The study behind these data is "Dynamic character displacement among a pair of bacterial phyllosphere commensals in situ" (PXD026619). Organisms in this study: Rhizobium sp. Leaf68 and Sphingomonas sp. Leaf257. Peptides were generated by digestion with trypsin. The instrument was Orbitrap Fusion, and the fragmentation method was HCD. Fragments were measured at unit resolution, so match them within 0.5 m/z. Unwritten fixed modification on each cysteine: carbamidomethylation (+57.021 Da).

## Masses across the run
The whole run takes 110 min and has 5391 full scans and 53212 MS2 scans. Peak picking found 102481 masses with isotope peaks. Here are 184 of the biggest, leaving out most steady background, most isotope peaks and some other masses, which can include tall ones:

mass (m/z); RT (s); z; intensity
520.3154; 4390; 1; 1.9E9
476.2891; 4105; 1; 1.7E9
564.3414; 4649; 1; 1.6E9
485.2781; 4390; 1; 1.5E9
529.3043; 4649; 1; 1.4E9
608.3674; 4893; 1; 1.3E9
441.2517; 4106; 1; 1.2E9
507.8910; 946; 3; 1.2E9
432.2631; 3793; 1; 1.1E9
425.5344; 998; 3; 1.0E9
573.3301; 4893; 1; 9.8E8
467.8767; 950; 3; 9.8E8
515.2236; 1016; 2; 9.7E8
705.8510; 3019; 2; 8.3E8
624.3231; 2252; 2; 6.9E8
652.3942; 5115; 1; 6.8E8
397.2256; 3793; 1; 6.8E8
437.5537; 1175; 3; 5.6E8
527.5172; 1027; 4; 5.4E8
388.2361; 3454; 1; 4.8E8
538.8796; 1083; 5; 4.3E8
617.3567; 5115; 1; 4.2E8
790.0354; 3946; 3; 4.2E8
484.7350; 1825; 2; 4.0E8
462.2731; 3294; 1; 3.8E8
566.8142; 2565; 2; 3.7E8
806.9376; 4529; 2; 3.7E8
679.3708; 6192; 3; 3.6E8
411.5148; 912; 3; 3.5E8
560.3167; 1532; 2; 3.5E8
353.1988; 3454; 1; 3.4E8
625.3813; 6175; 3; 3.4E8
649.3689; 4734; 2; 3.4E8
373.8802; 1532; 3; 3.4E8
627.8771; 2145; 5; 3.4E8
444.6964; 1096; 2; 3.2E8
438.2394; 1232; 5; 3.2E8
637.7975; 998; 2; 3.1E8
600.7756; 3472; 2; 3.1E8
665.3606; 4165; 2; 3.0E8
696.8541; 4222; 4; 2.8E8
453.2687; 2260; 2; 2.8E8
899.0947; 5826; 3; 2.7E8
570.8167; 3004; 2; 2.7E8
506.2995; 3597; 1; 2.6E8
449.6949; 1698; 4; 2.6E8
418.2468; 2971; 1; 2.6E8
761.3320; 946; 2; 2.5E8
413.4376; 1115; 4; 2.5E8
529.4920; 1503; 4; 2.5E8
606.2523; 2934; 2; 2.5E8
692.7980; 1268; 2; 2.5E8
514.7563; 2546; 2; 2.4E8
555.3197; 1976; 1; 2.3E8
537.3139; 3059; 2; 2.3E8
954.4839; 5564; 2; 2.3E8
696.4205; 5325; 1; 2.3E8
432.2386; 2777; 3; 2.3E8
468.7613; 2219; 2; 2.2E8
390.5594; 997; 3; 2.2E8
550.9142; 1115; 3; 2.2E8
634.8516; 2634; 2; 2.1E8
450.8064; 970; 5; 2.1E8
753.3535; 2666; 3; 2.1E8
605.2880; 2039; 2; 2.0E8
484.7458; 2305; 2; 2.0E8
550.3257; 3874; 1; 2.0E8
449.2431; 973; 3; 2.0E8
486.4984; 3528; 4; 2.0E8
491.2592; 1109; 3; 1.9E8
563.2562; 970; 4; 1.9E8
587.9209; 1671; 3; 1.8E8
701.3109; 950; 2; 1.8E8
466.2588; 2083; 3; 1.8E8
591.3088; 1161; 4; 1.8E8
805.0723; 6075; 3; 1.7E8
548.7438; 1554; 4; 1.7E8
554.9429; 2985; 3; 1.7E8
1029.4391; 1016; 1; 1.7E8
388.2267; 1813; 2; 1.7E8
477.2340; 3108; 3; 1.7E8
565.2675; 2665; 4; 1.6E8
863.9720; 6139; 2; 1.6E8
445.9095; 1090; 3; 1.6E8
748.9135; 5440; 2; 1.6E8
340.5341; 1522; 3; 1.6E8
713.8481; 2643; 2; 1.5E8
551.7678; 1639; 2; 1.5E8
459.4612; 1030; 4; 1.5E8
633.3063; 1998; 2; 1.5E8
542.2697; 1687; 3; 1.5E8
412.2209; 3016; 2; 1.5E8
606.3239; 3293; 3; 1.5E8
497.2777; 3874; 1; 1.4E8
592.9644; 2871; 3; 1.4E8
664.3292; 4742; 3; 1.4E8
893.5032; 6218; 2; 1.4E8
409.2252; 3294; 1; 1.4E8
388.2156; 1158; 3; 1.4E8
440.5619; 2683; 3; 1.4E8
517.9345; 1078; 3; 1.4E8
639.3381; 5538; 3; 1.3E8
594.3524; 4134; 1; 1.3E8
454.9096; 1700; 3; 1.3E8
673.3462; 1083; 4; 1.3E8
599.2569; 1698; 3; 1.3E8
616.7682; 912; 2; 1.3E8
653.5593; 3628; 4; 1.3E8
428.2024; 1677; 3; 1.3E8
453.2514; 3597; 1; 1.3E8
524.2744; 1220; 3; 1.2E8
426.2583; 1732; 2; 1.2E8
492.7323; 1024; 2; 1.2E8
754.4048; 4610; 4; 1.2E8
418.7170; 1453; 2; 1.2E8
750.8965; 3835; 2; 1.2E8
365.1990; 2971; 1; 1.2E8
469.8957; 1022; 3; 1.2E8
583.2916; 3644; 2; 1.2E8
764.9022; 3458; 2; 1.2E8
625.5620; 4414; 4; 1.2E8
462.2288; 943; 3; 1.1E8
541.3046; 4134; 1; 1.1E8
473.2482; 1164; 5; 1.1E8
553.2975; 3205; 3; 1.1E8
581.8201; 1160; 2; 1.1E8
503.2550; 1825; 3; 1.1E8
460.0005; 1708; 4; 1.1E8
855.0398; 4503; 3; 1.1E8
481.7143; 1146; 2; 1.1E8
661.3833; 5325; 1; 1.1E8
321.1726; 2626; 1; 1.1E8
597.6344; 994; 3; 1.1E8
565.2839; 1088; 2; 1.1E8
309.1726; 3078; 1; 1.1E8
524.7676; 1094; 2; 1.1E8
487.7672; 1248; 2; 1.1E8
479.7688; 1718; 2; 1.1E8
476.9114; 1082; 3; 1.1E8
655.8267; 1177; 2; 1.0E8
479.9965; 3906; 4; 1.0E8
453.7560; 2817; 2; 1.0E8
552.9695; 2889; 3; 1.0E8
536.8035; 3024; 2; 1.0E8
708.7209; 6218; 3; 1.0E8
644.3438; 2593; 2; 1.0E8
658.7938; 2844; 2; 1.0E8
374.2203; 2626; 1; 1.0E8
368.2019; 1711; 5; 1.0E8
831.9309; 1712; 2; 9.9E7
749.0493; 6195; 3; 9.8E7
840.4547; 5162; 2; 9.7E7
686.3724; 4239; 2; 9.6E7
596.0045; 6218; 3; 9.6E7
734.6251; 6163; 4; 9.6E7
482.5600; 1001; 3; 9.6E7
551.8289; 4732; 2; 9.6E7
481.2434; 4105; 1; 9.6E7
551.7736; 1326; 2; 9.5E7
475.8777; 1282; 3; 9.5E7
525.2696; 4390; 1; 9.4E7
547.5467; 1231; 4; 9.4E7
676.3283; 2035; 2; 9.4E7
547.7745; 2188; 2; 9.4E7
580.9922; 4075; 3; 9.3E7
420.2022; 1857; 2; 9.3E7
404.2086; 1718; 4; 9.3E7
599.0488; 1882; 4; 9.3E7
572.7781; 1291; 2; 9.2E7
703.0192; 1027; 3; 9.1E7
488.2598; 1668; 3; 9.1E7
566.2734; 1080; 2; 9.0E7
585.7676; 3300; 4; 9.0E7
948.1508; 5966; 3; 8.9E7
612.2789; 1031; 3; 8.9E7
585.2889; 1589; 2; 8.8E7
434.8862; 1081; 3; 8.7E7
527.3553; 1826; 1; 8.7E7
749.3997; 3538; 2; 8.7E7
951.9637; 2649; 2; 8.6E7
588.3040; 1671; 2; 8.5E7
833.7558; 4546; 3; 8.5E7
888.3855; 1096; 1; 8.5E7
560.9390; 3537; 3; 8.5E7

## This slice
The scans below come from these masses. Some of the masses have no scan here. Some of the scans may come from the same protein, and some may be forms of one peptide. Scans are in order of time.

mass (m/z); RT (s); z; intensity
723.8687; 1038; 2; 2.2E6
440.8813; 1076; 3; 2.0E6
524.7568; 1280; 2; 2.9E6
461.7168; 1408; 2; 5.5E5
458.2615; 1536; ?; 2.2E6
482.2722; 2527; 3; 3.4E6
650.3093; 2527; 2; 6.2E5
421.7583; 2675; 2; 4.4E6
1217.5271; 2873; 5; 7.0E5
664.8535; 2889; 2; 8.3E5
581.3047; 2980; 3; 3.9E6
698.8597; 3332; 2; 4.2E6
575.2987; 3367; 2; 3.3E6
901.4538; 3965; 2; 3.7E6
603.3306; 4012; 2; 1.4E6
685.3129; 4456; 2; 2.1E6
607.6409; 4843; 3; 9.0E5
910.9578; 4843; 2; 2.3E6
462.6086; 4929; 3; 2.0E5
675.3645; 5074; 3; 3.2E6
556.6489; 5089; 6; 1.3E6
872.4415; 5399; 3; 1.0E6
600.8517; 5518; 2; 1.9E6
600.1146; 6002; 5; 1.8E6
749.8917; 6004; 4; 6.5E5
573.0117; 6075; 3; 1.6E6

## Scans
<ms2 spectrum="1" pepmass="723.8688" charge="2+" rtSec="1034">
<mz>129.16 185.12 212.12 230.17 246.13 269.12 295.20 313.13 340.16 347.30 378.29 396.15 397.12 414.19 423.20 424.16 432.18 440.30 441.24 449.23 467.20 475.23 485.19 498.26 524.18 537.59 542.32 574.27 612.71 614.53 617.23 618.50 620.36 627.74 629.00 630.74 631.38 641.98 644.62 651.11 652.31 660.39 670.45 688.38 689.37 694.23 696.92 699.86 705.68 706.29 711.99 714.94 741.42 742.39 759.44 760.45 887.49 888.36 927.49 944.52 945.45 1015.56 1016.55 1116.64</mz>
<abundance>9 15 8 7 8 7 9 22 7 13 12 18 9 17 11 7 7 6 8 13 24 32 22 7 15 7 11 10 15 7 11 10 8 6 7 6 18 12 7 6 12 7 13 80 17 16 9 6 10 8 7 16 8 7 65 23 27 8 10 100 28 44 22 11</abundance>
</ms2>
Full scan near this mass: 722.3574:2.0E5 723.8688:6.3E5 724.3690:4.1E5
What each peak is: y2 +AR 246.13, y6 631.38, y7 +G 688.38, y8 +A 759.44, b2 +LA 185.12, b11 1016.55, y4-NH3 414.19, a7 660.39, b7-H2O or y7-H2O 670.45, b8-H2O or y8-H2O 741.42, b10-H2O or y10-H2O 927.49, parent-H2O++ 714.94, y7 isotope 689.37, y8 isotope 760.45
Assignment: LAAM[+15.9949]VVSAGEAGQAR 40%

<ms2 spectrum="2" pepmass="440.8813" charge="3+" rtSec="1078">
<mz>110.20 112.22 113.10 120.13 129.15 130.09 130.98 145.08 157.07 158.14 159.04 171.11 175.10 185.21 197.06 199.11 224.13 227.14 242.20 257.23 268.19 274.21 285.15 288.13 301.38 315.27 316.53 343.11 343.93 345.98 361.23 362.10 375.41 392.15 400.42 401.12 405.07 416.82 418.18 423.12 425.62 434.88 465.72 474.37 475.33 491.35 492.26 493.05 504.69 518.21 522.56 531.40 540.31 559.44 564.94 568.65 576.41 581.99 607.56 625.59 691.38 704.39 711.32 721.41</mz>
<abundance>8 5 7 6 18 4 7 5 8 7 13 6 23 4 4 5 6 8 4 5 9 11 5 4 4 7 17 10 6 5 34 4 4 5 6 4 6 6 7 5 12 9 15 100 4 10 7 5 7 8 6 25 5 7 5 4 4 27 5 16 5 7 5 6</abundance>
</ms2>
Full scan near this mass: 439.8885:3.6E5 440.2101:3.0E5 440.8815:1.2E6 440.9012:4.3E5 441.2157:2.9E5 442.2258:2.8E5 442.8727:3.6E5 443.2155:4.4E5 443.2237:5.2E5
What each peak is: y1 +R 175.10, y4++ +GFR 268.19, y6 +GE 721.41, y6++ 361.23, y7++ +E 425.62, y8++ +P 474.37, y8+++ 316.53, y9++ +N 531.40, y10++ +T 581.99, y11++ +S 625.59, b2 +AS 159.04, y1-H2O 157.07, y4-NH3 518.21, parent-H2O+++ 434.88, immonium F 120.13
Assignment: ASTNPEGEGFRR 99%

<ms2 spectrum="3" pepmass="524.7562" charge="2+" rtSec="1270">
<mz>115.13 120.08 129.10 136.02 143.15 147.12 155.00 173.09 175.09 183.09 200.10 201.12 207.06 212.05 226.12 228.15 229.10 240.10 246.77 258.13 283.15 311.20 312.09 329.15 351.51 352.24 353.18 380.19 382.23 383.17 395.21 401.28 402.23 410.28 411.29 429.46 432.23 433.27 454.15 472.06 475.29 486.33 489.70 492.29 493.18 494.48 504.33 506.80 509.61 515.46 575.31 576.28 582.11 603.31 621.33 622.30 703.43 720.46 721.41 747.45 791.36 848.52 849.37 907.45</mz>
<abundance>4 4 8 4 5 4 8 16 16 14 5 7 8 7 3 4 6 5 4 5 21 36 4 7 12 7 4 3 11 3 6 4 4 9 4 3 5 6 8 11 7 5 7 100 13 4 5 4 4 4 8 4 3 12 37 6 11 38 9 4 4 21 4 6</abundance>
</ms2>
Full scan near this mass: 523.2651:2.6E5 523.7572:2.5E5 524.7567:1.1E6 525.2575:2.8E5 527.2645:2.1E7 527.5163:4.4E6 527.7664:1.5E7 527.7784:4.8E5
What each peak is: y1 +R 175.09, y3 +GY 395.21, y4 +P 492.29, y5 +E 621.33, y6 +V 720.46, y7 +A 791.36, y8 +G 848.52, b2 +EA 201.12, b3 +G 258.13, b4 +A 329.15, y4-NH3 475.29, y5-H2O 603.31, y6-NH3 703.43, b2-H2O 183.09, b3-H2O 240.10, b5-H2O 410.28, a2 173.09, b4-H2O or y5++ 311.20, immonium Y 136.02, y4 isotope 493.18, y5 isotope 622.30, y6 isotope 721.41, y8 isotope 849.37
Assignment: EAGAVEPGYR 99%

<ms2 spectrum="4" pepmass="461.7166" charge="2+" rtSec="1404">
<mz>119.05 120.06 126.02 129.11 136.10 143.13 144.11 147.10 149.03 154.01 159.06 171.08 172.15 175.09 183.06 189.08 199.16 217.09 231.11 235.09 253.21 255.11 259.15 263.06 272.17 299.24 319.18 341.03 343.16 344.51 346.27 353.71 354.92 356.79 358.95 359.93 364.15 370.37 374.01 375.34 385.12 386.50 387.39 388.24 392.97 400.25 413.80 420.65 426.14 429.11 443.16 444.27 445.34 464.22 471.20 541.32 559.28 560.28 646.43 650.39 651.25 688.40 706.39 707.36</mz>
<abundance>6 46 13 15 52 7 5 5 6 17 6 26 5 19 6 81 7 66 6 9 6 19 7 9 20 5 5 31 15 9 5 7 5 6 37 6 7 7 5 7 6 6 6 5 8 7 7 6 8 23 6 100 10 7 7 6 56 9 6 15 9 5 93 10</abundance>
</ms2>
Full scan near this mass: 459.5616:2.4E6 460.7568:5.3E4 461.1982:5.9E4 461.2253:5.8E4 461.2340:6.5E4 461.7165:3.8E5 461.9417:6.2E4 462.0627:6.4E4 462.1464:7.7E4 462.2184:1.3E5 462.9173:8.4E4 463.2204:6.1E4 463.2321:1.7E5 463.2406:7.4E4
What each peak is: y1 +R 175.09, y2 +P 272.17, y3 +A 343.16, y4 +T 444.27, y5 +D 559.28, y6 +F 706.39, y6++ 353.71, b2 +SE 217.09, b3 +F 364.15, y2-NH3 255.11, y5-H2O 541.32, y6-H2O 688.40, b2-H2O 199.16, a2 189.08, immonium F 120.06, y4 isotope 445.34, y5 isotope 560.28, y6 isotope 707.36
Assignment: SEFDTAPR 99%

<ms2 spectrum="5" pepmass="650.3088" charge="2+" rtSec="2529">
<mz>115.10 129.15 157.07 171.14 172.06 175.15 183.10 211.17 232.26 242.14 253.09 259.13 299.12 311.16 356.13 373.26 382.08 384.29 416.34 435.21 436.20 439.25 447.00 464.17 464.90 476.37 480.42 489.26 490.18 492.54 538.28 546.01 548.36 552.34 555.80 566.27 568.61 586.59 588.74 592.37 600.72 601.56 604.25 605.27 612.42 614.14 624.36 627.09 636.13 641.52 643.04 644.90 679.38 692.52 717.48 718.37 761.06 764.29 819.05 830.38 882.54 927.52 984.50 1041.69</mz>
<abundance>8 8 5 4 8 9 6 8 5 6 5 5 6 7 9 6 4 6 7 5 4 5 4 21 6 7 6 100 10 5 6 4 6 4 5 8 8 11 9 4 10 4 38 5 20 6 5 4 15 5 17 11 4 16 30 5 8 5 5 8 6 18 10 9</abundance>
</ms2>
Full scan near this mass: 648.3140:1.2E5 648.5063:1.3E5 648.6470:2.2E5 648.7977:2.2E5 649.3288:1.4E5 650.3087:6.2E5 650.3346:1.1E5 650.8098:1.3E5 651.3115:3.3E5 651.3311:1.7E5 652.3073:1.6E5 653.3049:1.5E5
What each peak is: y1 +R 175.15, y2 +G 232.26, y4 +PC 489.26, y5 +D 604.25, y6 +L 717.48, y7 +L 830.38, y8 +P 927.52, y8++ 464.17, y9 +G 984.50, y10 +G 1041.69, b2 +GN 172.06, b3 +S 259.13, b5 +GG 373.26, y1-H2O 157.07, b3-NH3 242.14, b4-NH3 299.12, b5-NH3 356.13, b7-NH3 566.27, b8-NH3 679.38, parent-H2O++ 641.52, y4 isotope 490.18, y5 isotope 605.27, y6 isotope 718.37
Assignment: GNSGGPLLDPCGR 99%

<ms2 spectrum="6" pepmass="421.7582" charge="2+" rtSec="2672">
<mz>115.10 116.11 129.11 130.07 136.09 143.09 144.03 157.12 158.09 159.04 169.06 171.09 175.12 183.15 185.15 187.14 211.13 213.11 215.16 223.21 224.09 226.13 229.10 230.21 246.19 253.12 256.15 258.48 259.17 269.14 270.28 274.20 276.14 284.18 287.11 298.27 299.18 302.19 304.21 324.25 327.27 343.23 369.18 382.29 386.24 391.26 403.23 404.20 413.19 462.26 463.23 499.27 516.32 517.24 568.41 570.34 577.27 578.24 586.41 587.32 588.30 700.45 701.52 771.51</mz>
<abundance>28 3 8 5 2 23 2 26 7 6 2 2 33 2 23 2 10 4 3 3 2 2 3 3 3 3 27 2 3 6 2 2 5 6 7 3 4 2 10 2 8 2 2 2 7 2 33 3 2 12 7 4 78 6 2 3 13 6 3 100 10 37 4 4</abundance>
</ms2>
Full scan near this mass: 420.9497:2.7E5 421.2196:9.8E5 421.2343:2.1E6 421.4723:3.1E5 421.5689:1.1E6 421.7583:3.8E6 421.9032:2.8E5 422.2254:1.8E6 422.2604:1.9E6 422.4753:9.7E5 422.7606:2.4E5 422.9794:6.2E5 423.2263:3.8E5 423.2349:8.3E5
What each peak is: y1 +R 175.12, y2 +E 304.21, y3 +V 403.23, y4 +L 516.32, y5 +A 587.32, y6 +L 700.45, y7 +A 771.51, b2 +AA 143.09, b3 +L 256.15, b4 +A 327.27, y1-H2O 157.12, y2-NH3 287.11, y4-NH3 499.27, y5-NH3 570.34, a2 115.10, a4 299.18, y3 isotope 404.20, y4 isotope 517.24, y5 isotope 588.30, y6 isotope 701.52
Assignment: AALALVER 99%

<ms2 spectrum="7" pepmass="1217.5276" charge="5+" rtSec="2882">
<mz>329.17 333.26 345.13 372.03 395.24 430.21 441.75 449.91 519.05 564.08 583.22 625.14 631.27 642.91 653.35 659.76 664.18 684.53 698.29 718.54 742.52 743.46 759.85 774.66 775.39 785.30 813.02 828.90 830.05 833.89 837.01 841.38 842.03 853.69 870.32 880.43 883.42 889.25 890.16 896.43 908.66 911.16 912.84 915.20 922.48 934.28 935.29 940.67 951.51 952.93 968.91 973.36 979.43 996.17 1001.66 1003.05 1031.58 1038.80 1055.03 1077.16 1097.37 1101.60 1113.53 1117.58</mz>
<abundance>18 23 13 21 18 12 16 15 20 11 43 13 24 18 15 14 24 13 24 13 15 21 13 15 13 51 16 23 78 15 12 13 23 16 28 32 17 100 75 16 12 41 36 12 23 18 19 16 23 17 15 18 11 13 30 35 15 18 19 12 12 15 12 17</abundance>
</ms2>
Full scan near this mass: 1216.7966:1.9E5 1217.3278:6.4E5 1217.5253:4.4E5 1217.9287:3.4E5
What each peak is: none made
Assignment: unknown

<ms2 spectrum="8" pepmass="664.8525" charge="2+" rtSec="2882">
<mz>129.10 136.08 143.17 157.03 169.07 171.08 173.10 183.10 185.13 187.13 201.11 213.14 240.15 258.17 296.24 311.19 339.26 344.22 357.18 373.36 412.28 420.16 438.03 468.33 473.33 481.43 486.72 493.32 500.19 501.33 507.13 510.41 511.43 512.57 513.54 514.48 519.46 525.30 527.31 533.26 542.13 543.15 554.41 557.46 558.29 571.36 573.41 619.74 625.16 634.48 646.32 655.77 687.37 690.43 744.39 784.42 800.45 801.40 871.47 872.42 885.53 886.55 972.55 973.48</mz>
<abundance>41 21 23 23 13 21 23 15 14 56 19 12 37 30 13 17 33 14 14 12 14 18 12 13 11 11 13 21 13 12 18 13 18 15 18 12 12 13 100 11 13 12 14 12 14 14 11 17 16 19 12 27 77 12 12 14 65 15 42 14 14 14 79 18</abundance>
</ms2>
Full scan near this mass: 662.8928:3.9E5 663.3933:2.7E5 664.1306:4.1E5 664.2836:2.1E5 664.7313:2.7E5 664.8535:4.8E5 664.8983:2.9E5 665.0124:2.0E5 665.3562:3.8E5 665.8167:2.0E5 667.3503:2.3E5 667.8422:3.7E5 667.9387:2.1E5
What each peak is: y3 +PTR 373.36, y5 +PG 527.31, y6 +C 687.37, y6++ 344.22, y7 +L 800.45, y8 +A 871.47, y9 +T 972.55, y9++ 486.72, b2 +GV 157.03, b3 +T 258.17, b4 +V 357.18, y4-H2O 412.28, b3-H2O 240.15, b4-H2O 339.26, b8-H2O 784.42, a2 129.10, parent-H2O++ 655.77, y7 isotope 801.40, y8 isotope 872.42, y9 isotope 973.48
Assignment: GVTVTALCPGPTR 99%

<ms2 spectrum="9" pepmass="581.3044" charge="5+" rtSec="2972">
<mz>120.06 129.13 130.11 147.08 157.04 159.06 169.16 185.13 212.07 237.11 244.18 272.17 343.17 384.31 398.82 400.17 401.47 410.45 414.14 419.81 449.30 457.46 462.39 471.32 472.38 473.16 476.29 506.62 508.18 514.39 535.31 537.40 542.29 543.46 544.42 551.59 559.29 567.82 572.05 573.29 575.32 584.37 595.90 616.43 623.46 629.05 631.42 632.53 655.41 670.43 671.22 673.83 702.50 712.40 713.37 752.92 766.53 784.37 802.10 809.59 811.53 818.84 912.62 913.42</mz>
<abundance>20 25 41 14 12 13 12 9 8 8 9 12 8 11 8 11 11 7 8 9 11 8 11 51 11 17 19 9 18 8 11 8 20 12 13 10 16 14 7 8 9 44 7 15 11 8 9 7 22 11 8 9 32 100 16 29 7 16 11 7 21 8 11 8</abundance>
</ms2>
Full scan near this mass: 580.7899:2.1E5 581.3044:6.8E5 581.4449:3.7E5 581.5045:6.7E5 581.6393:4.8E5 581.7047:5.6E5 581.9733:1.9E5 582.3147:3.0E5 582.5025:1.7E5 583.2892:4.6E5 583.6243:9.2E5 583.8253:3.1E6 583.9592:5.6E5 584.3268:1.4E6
What each peak is: none made
Assignment: no confident match

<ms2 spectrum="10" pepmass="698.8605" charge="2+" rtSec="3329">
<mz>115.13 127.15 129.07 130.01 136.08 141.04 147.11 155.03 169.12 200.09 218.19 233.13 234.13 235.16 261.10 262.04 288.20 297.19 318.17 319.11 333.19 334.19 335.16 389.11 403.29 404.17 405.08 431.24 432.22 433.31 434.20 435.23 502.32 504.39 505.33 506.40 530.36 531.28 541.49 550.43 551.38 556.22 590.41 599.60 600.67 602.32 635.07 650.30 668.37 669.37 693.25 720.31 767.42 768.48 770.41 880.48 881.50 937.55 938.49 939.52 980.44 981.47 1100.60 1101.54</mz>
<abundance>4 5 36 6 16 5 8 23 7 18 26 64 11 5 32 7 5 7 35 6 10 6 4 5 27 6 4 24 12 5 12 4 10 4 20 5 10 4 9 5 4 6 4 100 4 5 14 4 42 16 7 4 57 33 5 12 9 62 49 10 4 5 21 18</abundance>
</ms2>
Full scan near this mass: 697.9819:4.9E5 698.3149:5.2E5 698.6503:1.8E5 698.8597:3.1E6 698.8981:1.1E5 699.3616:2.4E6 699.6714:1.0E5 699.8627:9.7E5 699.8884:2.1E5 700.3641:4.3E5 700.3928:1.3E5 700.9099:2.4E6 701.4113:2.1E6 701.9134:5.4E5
What each peak is: y1 +K 147.11, y2 +A 218.19, y3 +D 333.19, y4 +T 434.20, y5 +A 505.33, y6 +Y 668.37, y7 +V 767.42, y8 +I 880.48, y9 +G 937.55, y10 +Y 1100.60, y11++ +P 599.60, y12++ +A 635.07, b2 +GA 129.07, b3 +A 200.09, b4 +P 297.19, y6-H2O 650.30, a7 602.32, immonium Y 136.08, y4 isotope 435.23, y5 isotope 506.40, y6 isotope 669.37, y7 isotope 768.48, y10 isotope 1101.54
Assignment: GAAPYGIVYATDAK 99%

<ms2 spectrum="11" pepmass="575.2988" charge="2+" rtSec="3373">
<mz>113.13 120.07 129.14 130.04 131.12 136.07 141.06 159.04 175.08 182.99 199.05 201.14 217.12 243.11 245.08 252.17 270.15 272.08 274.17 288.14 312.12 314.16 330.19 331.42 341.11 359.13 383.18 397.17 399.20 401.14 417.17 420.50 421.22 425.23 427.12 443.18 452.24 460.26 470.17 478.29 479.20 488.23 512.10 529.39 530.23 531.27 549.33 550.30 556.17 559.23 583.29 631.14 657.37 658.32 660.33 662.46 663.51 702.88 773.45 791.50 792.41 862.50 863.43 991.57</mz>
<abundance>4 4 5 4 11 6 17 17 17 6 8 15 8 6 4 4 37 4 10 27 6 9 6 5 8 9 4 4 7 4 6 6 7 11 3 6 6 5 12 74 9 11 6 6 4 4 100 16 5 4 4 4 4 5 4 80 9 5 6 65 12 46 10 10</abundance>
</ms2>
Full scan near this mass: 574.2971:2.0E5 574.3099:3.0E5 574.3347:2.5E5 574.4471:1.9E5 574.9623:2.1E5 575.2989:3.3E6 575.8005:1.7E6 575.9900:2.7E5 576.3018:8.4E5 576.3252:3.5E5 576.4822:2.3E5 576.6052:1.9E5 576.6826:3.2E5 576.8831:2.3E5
What each peak is: y1 +R 175.08, y2 +V 274.17, y3 +F 421.22, y4 +G 478.29, y5 +A 549.33, y6 +I 662.46, y7 +E 791.50, y8 +A 862.50, y9 +E 991.57, b2 +AS 159.04, b3 +E 288.14, b4 +A 359.13, b5 +E 488.23, y7-H2O 773.45, b2-H2O 141.06, b3-H2O 270.15, b4-H2O 341.11, b5-H2O 470.17, b6-H2O 583.29, a2 131.12, immonium F 120.07, y4 isotope 479.20, y5 isotope 550.30, y6 isotope 663.51, y7 isotope 792.41, y8 isotope 863.43
Assignment: ASEAEIAGFVR 99%

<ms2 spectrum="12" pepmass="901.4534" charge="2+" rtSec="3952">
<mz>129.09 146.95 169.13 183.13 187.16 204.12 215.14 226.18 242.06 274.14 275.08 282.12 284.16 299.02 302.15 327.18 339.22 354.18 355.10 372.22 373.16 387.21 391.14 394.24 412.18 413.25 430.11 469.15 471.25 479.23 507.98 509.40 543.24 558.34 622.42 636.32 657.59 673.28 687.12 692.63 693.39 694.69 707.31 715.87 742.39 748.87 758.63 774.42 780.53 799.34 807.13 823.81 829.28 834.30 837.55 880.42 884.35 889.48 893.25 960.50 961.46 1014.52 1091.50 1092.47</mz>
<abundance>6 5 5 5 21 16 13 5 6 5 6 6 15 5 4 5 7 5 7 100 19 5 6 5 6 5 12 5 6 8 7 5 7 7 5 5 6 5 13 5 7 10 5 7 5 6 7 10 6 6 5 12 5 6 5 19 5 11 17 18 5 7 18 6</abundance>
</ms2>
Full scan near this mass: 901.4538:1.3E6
What each peak is: y2 +GK 204.12, y3 +A 275.08, y4 +P 372.22, y5 +V 471.25, y6 +S 558.34, y7 +D 673.28, y8 +T 774.42, y9 +D 889.48, y10 +A 960.50, y11 +M 1091.50, y14++ +PLA 687.12, b2 +TL 215.14, b3 +S 302.15, b4 +A 373.16, b5 +G 430.11, y1-H2O 129.09, y4-H2O 354.18, b3-H2O 284.16, b5-H2O 412.18, b6-H2O 509.40, b7-H2O 622.42, b8-H2O 693.39, a2 187.16, a3 274.14, y10 isotope 961.46, y11 isotope 1092.47
Assignment: TLSAGPLAMADTDSVPAGK 99%

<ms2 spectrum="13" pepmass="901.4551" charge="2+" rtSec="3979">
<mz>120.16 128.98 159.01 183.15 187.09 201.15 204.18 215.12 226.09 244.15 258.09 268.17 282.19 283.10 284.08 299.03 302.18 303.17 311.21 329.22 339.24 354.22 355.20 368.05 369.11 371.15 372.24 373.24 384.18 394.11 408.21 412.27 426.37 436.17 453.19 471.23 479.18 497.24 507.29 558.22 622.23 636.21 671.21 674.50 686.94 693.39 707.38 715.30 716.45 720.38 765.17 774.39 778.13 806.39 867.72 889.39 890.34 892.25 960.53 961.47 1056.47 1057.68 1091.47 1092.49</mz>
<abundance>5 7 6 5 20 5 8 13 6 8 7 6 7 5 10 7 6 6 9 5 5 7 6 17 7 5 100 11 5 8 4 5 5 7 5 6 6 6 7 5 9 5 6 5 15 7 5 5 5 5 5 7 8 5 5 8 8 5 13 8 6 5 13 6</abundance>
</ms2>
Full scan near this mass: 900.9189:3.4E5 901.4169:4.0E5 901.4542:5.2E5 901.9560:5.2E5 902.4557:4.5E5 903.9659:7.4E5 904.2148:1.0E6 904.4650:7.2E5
Same precursor as scan 12 and at about the same time. The peaks in common include that scan's y4, y5, y6, y8, y9, y10, y11 and y14++.
What each peak is: y2 +GK 204.18, y4 +PA 372.24, y5 +V 471.23, y6 +S 558.22, y8 +TD 774.39, y9 +D 889.39, y10 +A 960.53, y11 +M 1091.47, y14++ +PLA 686.94, b2 +TL 215.12, b3 +S 302.18, b4 +A 373.24, y3-NH3 258.09, y4-H2O 354.22, y5-H2O 453.19, b3-H2O 284.08, b5-H2O 412.27, b7-H2O 622.23, b8-H2O 693.39, a2 or y2-NH3 187.09, y10 isotope 961.47, y11 isotope 1092.49
Assignment: TLSAGPLAMADTDSVPAGK 99%

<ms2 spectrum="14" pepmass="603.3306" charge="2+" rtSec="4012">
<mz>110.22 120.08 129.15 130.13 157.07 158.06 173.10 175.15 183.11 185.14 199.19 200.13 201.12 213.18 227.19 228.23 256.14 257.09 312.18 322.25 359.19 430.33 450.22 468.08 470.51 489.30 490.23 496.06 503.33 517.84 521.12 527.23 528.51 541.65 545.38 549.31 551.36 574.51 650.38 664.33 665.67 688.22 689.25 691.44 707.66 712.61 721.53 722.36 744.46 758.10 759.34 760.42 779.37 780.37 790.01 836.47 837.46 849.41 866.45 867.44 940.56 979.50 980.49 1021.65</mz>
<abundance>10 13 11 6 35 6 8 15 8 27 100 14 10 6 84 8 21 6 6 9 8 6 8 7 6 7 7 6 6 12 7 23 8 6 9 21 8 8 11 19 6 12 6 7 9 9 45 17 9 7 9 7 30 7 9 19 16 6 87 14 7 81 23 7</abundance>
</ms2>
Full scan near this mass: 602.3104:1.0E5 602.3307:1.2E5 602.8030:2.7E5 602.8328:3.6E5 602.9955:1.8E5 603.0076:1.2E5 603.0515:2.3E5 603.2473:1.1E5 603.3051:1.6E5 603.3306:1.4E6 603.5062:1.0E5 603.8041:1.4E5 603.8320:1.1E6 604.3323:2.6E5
What each peak is: y1 +R 175.15, y4 +QVF 549.31, y5 +D 664.33, y6 +D 779.37, y7 +S 866.45, y8 +I 979.50, b2 +IL 227.19, y1-H2O 157.07, y7-NH3 849.41, a2 199.19, a3 312.18, b3-H2O or y2 322.25, immonium F 120.08, y6 isotope 780.37, y8 isotope 980.49
Assignment: ILISDDQVFR 99%

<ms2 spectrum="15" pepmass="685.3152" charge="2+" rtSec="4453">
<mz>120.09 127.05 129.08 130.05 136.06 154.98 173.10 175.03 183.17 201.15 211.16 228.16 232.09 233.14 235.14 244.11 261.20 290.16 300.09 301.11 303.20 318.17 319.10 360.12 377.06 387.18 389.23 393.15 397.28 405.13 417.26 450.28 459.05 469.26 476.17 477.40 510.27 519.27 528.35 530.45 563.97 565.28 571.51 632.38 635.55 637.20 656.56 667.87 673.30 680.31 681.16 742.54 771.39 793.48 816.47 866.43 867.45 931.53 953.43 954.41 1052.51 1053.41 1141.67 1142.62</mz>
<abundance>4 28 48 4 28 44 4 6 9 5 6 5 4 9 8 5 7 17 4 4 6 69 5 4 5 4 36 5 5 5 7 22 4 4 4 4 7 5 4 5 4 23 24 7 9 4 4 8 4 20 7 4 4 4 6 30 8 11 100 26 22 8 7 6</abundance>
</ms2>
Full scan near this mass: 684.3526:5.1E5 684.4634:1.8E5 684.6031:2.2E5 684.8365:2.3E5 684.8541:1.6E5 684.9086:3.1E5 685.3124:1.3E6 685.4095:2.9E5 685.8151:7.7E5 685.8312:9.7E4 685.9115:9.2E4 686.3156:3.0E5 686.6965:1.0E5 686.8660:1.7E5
What each peak is: y1 +R 175.03, y2 +G 232.09, y3 +A 303.20, y4 +F 450.28, y5 +D 565.28, y6 +D 680.31, y7 +W 866.43, y8 +S 953.43, y9 +V 1052.51, b2 +GP 154.98, b3 +Y 318.17, b4 +V 417.26, b3-H2O 300.09, a2 127.05, a3 290.16, a4 389.23, a5 476.17, immonium F 120.09, immonium Y 136.06, y6 isotope 681.16, y7 isotope 867.45, y8 isotope 954.41, y9 isotope 1053.41
Assignment: GPYVSWDDFAGR 99%

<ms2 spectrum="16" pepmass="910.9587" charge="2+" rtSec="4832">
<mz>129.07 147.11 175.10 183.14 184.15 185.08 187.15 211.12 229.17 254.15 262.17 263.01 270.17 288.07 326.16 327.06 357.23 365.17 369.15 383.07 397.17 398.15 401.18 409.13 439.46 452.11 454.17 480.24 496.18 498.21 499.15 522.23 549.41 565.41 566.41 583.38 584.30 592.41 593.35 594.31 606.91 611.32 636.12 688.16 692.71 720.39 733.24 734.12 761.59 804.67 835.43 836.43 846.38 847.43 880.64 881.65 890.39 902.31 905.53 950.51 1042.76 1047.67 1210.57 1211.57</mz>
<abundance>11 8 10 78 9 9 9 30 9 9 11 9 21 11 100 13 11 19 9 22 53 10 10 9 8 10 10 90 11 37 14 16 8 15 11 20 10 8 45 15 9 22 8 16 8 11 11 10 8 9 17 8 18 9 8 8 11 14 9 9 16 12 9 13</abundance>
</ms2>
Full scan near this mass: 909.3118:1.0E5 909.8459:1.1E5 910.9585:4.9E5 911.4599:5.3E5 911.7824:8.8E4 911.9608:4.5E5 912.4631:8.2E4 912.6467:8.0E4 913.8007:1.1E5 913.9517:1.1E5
What each peak is: y1 +K 147.11, y3 +FA 365.17, y5 +NI 592.41, y6 +Q 720.39, y7 +D 835.43, y8 +D 950.51, y10 +PY 1210.57, b2 +PI 211.12, b3 +D 326.16, b4 +A 397.17, b5 +T 498.21, b6 +L 611.32, y1-H2O 129.07, b5-H2O 480.24, b6-H2O 593.35, b11-H2O 1211.57, a2 183.14, a4 369.15, a6 583.38, b4 isotope 398.15, b5 isotope 499.15, b6-H2O isotope 594.31, y7 isotope 836.43
Assignment: PIDATLPYDDQNIFAK 99%

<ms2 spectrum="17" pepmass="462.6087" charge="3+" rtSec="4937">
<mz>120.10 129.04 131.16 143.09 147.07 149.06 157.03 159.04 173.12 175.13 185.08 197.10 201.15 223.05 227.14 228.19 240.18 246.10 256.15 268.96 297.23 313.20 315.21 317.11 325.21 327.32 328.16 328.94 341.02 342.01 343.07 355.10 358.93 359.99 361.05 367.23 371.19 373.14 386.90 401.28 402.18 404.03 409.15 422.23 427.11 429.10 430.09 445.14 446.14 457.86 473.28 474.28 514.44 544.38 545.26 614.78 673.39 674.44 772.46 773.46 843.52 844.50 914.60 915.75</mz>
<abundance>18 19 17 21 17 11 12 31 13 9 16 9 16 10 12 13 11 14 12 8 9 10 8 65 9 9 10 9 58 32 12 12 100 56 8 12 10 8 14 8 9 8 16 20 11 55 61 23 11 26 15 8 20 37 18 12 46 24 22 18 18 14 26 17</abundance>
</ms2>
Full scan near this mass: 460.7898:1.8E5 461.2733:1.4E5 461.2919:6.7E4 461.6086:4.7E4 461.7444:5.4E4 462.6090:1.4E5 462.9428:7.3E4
What each peak is: y1 +K 147.07, y4 +LRG 473.28, y5 +A 544.38, y6 +E 673.39, y7 +V 772.46, y7++ 386.90, y8 +A 843.52, y9 +A 914.60, y10++ +I 514.44, y13+++ +GSL 429.10, b2 +TG 159.04, b3 +S 246.10, a2 131.16, y8++ or b9++ 422.23, y5 isotope 545.26, y6 isotope 674.44, y9 isotope 915.75
Assignment: TGSLIAAVEALRGK 99%

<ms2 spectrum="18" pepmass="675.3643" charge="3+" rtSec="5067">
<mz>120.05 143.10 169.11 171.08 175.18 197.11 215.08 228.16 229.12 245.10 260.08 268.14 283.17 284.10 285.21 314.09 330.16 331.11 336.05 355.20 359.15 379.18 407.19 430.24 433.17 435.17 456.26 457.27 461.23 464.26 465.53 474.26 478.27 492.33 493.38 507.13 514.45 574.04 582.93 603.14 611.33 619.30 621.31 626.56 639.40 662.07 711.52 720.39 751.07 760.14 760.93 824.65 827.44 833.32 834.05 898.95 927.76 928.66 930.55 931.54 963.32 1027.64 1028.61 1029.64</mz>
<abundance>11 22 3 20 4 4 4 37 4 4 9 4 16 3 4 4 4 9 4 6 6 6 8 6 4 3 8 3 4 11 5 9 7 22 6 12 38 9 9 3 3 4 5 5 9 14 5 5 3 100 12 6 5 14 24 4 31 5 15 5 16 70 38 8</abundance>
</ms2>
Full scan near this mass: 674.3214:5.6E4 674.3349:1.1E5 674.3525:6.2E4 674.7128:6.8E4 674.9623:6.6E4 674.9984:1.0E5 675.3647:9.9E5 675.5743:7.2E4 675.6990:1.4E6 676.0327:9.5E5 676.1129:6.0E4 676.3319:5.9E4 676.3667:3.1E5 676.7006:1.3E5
What each peak is: y1 +R 175.18, y3 +LA 359.15, y4 +P 456.26, y5 +Y 619.30, y6 +T 720.39, y8 +PI 930.55, y9 +P 1027.64, y9++ 514.45, y10++ +H 582.93, y11++ +S 626.56, y12++ +A 662.07, y18++ 963.32, y10-H2O++ 574.04, a2 171.08, a3 or y2-H2O 228.16, y7 or b16++ 833.32, immonium F 120.05, y4 isotope 457.27, y8 isotope 931.54, y9 isotope 1028.61
Assignment: VVGMFPAASHPPITYPLAR 99%

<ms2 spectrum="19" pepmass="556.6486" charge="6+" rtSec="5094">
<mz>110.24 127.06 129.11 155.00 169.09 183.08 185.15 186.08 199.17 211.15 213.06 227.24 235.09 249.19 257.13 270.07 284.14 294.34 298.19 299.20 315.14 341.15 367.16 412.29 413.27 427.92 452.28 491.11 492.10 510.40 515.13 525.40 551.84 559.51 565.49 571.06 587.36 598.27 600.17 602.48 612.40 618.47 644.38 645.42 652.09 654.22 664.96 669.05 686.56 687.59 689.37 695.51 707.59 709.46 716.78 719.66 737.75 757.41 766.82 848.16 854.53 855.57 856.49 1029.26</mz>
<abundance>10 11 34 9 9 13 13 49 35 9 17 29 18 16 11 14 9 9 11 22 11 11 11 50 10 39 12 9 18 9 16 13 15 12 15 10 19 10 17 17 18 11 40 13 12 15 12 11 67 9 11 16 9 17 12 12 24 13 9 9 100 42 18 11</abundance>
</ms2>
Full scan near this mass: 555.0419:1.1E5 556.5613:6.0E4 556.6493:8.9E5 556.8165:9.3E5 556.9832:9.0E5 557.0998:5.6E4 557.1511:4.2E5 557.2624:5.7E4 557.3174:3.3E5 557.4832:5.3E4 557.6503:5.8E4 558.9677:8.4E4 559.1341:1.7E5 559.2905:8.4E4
What each peak is: y5 587.36, y5++ 294.34, y6 +G 644.38, y7 +L 757.41, y8 +P 854.53, y8++ 427.92, y12++ 612.40, y13++ +I 669.05, y19++ 1029.26, y19+++ 686.56, b2 +LL 227.24, b3 +A 298.19, b4 +N 412.29, b5 +I 525.40, a2 199.17, immonium H 110.24, b4 isotope 413.27, y6 isotope 645.42
Assignment: LLANIGPDAGQEVPHLHVHILAGKPLGPMLAR 99%

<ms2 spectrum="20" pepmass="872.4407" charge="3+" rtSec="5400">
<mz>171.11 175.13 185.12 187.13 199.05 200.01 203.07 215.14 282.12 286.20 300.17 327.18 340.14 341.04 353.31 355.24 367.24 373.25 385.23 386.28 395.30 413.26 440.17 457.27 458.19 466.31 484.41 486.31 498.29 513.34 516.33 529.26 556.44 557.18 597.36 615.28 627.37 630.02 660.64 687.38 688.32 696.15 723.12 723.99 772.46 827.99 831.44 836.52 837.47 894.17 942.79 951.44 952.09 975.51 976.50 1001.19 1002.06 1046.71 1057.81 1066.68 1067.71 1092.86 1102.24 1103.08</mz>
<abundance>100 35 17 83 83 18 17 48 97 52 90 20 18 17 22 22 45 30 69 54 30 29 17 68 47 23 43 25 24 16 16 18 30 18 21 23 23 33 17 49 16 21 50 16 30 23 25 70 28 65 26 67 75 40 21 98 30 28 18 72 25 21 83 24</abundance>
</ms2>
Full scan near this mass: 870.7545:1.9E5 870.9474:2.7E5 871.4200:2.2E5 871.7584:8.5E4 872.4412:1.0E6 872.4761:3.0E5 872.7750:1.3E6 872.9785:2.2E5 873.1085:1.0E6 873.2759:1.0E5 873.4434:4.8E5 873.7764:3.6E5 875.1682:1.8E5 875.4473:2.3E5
What each peak is: y1 +R 175.13, y4 +APN 457.27, y5 +V 556.44, y6 +A 627.37, y8 +GF 831.44, y10 +GS 975.51, y14++ 687.38, y15++ +A 723.12, y16++ +V 772.46, y17++ +Q 836.52, y18++ +D 894.17, y19++ +D 951.44, y20++ +V 1001.19, y21++ +M 1066.68, y22++ +A 1102.24, b2 +VV 199.05, b3 +T 300.17, b4 +I 413.26, b5 +A 484.41, b6 +M 615.28, b4-H2O 395.30, b5-H2O 466.31, b6-H2O 597.36, a2 171.11, y10 isotope 976.50
Assignment: VVTIAMVDDQVAGFGHGSGFAVAPNR 99%

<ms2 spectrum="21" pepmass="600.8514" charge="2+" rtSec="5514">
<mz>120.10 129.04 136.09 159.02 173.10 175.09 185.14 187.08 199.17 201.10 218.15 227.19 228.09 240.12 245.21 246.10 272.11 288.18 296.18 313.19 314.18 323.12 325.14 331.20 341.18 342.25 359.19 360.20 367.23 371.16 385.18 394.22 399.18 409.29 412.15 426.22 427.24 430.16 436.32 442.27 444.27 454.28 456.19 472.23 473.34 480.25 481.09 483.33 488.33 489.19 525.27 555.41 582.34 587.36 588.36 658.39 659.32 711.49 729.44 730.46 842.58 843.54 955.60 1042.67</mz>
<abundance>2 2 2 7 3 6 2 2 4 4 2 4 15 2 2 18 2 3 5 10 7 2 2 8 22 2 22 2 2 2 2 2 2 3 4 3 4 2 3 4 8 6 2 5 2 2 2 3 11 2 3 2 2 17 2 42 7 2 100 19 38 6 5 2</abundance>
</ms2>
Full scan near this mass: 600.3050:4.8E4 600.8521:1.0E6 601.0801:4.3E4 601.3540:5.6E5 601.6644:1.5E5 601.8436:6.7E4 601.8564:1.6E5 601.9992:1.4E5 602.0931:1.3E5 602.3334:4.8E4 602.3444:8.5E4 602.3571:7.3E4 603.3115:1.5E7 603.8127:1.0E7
Against scan 17, the neutral mass is about 185.12 Da lighter. Shared peaks include that scan's b2 and b3. Moved by the same mass: scan 17's y4 to 288.18 (y2 here), y6 to 488.33 (y4 here), y7 to 587.36 (y5 here), y8 to 658.39 (y6 here), y9 to 729.44 (y7 here).
What each peak is: y1 +R 175.09, y2 +L 288.18, y4 +EA 488.33, y5 +V 587.36, y6 +A 658.39, y7 +A 729.44, y8 +I 842.58, y9 +L 955.60, y10 +S 1042.67, b2 +TG 159.02, b3 +S 246.10, b5 +LI 472.23, b3-H2O 228.09, b4-H2O 341.18, b5-H2O 454.28, b6-H2O 525.27, a3 218.15, a4 331.20, a5 444.27, b4 or y3 359.19, b5 isotope 473.34, y4 isotope 489.19, y5 isotope 588.36, y6 isotope 659.32, y7 isotope 730.46, y8 isotope 843.54
Assignment: TGSLIAAVEALR 99%

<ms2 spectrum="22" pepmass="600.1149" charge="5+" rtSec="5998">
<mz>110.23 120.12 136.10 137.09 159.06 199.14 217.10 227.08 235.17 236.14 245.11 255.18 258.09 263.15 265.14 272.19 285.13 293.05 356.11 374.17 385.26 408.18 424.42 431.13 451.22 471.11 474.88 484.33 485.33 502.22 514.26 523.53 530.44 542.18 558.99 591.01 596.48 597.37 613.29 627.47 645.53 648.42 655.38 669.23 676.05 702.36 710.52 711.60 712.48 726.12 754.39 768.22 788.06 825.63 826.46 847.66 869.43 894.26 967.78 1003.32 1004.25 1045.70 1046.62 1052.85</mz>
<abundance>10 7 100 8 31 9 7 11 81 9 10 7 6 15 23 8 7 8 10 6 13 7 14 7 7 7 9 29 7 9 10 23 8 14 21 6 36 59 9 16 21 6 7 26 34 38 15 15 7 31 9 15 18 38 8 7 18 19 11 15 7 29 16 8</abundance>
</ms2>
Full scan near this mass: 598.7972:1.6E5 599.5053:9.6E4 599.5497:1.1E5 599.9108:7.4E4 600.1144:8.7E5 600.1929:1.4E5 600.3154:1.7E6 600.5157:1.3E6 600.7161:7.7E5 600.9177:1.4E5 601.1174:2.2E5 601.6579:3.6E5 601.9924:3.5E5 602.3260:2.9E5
What each peak is: y2 +PR 272.19, y3 +I 385.26, y4 +V 484.33, y5 +L 597.37, y6 +I 710.52, y7 +H 847.66, y7++ 424.42, y9 +PT 1045.70, y9++ 523.53, y10++ +A 558.99, y11++ +H 627.47, y12++ +P 676.05, y14++ +IA 768.22, y15++ +D 825.63, y16++ +H 894.26, y17++ +F 967.78, y18++ +A 1003.32, y18+++ 669.23, y19++ +V 1052.85, y19+++ 702.36, y20+++ +A 726.12, y23+++ +DEW 869.43, b2 +VY 263.15, y2-NH3 255.18, b2-H2O 245.11, b3-H2O 374.17, a2 235.17, y8++ or y13+++ 474.88, y17+++ or b17-H2O+++ 645.53, immonium F 120.12, immonium Y 136.10, immonium W 159.06, y4 isotope 485.33, y9 isotope 1046.62
Assignment: VYEDEWAVAFHDIAPHAPTHILVIPR 99%

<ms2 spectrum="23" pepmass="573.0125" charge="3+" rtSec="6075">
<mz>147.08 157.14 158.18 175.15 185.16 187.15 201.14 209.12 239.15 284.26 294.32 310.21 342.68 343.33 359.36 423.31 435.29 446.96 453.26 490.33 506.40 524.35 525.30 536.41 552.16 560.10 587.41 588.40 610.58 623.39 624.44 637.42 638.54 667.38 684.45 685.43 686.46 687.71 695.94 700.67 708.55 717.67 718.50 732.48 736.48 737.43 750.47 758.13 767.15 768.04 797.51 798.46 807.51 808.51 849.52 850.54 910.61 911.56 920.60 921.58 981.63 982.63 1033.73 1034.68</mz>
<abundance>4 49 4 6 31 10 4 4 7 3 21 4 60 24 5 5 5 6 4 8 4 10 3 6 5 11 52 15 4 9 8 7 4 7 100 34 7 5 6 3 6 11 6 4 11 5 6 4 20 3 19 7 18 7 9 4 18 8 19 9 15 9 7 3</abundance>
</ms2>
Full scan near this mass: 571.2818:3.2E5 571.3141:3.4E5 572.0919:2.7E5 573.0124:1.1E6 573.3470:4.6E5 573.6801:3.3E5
What each peak is: y1 +R 175.15, y3 +LA 359.36, y4 +M 490.33, y5 +P 587.41, y5++ 294.32, y6 +P 684.45, y6++ 342.68, y7 +L 797.51, y8 +L 910.61, y9 +A 981.63, y10++ +H 560.10, y11++ +T 610.58, y13++ +TL 717.67, y14++ +V 767.15, b2 +AL 185.16, b3 +V 284.26, b8 807.51, b9 +L 920.60, b10 +L 1033.73, a2 or y1-H2O 157.14, b7 or b14++ 736.48, y5 isotope 588.40, y6 isotope 685.43, y7 isotope 798.46, b8 isotope 808.51, y8 isotope 911.56, b9 isotope 921.58, y9 isotope 982.63, b10 isotope 1034.68
Assignment: ALVTLTHALLPPMLAR 99%

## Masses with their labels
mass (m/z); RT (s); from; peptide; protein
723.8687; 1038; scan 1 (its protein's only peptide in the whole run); LAAM[+15.9949]VVSAGEAGQAR (only a guess); hrpB, if the peptide is right (rests on one peptide)
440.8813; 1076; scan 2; ASTNPEGEGFRR; modA
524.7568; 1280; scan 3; EAGAVEPGYR; Histidine triad nucleotide-binding protein (A0ABU5LLK4)
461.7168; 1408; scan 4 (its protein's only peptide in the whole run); SEFDTAPR; EamA family transporter (A0ABU5LS79) (rests on one peptide)
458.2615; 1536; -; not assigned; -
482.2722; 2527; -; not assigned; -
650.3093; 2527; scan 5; GNSGGPLLDPCGR; Trypsin-like peptidase domain-containing protein (A0ABU5LLP0)
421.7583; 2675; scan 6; AALALVER; modA
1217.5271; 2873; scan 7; not assigned; -
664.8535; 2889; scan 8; GVTVTALCPGPTR; SDR family oxidoreductase (A0A7Y7USD1)
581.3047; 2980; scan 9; not assigned; -
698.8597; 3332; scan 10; GAAPYGIVYATDAK; modA
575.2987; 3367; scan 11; ASEAEIAGFVR; Histidine triad nucleotide-binding protein (A0ABU5LLK4)
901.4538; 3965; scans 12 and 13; TLSAGPLAMADTDSVPAGK; modA
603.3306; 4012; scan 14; ILISDDQVFR; Phospholipase D (A0ABU5LPM4)
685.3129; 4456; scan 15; GPYVSWDDFAGR; Histidine triad nucleotide-binding protein (A0ABU5LLK4)
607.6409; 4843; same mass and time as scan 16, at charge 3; PIDATLPYDDQNIFAK; Histidine triad nucleotide-binding protein (A0ABU5LLK4)
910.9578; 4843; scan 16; PIDATLPYDDQNIFAK; Histidine triad nucleotide-binding protein (A0ABU5LLK4)
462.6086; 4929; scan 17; TGSLIAAVEALRGK; Phospholipase D (A0ABU5LPM4)
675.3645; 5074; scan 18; VVGMFPAASHPPITYPLAR; a variant or close relative of modA
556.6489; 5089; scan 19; LLANIGPDAGQEVPHLHVHILAGKPLGPMLAR; Histidine triad nucleotide-binding protein (A0ABU5LLK4)
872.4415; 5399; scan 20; VVTIAMVDDQVAGFGHGSGFAVAPNR; Trypsin-like peptidase domain-containing protein (A0ABU5LLP0)
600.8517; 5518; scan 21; TGSLIAAVEALR; Phospholipase D (A0ABU5LPM4)
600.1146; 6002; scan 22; VYEDEWAVAFHDIAPHAPTHILVIPR; Histidine triad nucleotide-binding protein (A0ABU5LLK4)
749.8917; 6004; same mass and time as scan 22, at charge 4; VYEDEWAVAFHDIAPHAPTHILVIPR; Histidine triad nucleotide-binding protein (A0ABU5LLK4)
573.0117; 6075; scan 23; ALVTLTHALLPPMLAR; SDR family oxidoreductase (A0A7Y7USD1)

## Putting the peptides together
- Scans 2, 6, 10, 12, 13 and 18: 5 peptides of Molybdate ABC transporter substrate-binding protein (modA, A0A7Y7QSB9, Sphingomonas sanguinis) or of its close relatives.
- Scans 3, 11, 15, 16, 19 and 22: 6 peptides of Histidine triad nucleotide-binding protein (N4G62_02070, A0ABU5LLK4, Sphingomonas sanguinis). These scans cover residues 2-17, 28-76 and 84-125 of its 125 residues.
- Scans 5 and 20: 2 peptides of Trypsin-like peptidase domain-containing protein (N4G62_02160, A0ABU5LLP0, Sphingomonas sanguinis). These scans cover residues 36-61 and 185-197 of its 505 residues.
- Scans 8 and 23: 2 peptides of SDR family oxidoreductase (HKX05_16980, A0A7Y7USD1, Sphingomonas sanguinis). These scans cover residues 114-129 and 174-186 of its 259 residues.
- Scans 14, 17 and 21: 3 peptides of Phospholipase D (N4G62_06440, A0ABU5LPM4, Sphingomonas sanguinis). These scans cover residues 327-336 and 395-408 of its 459 residues.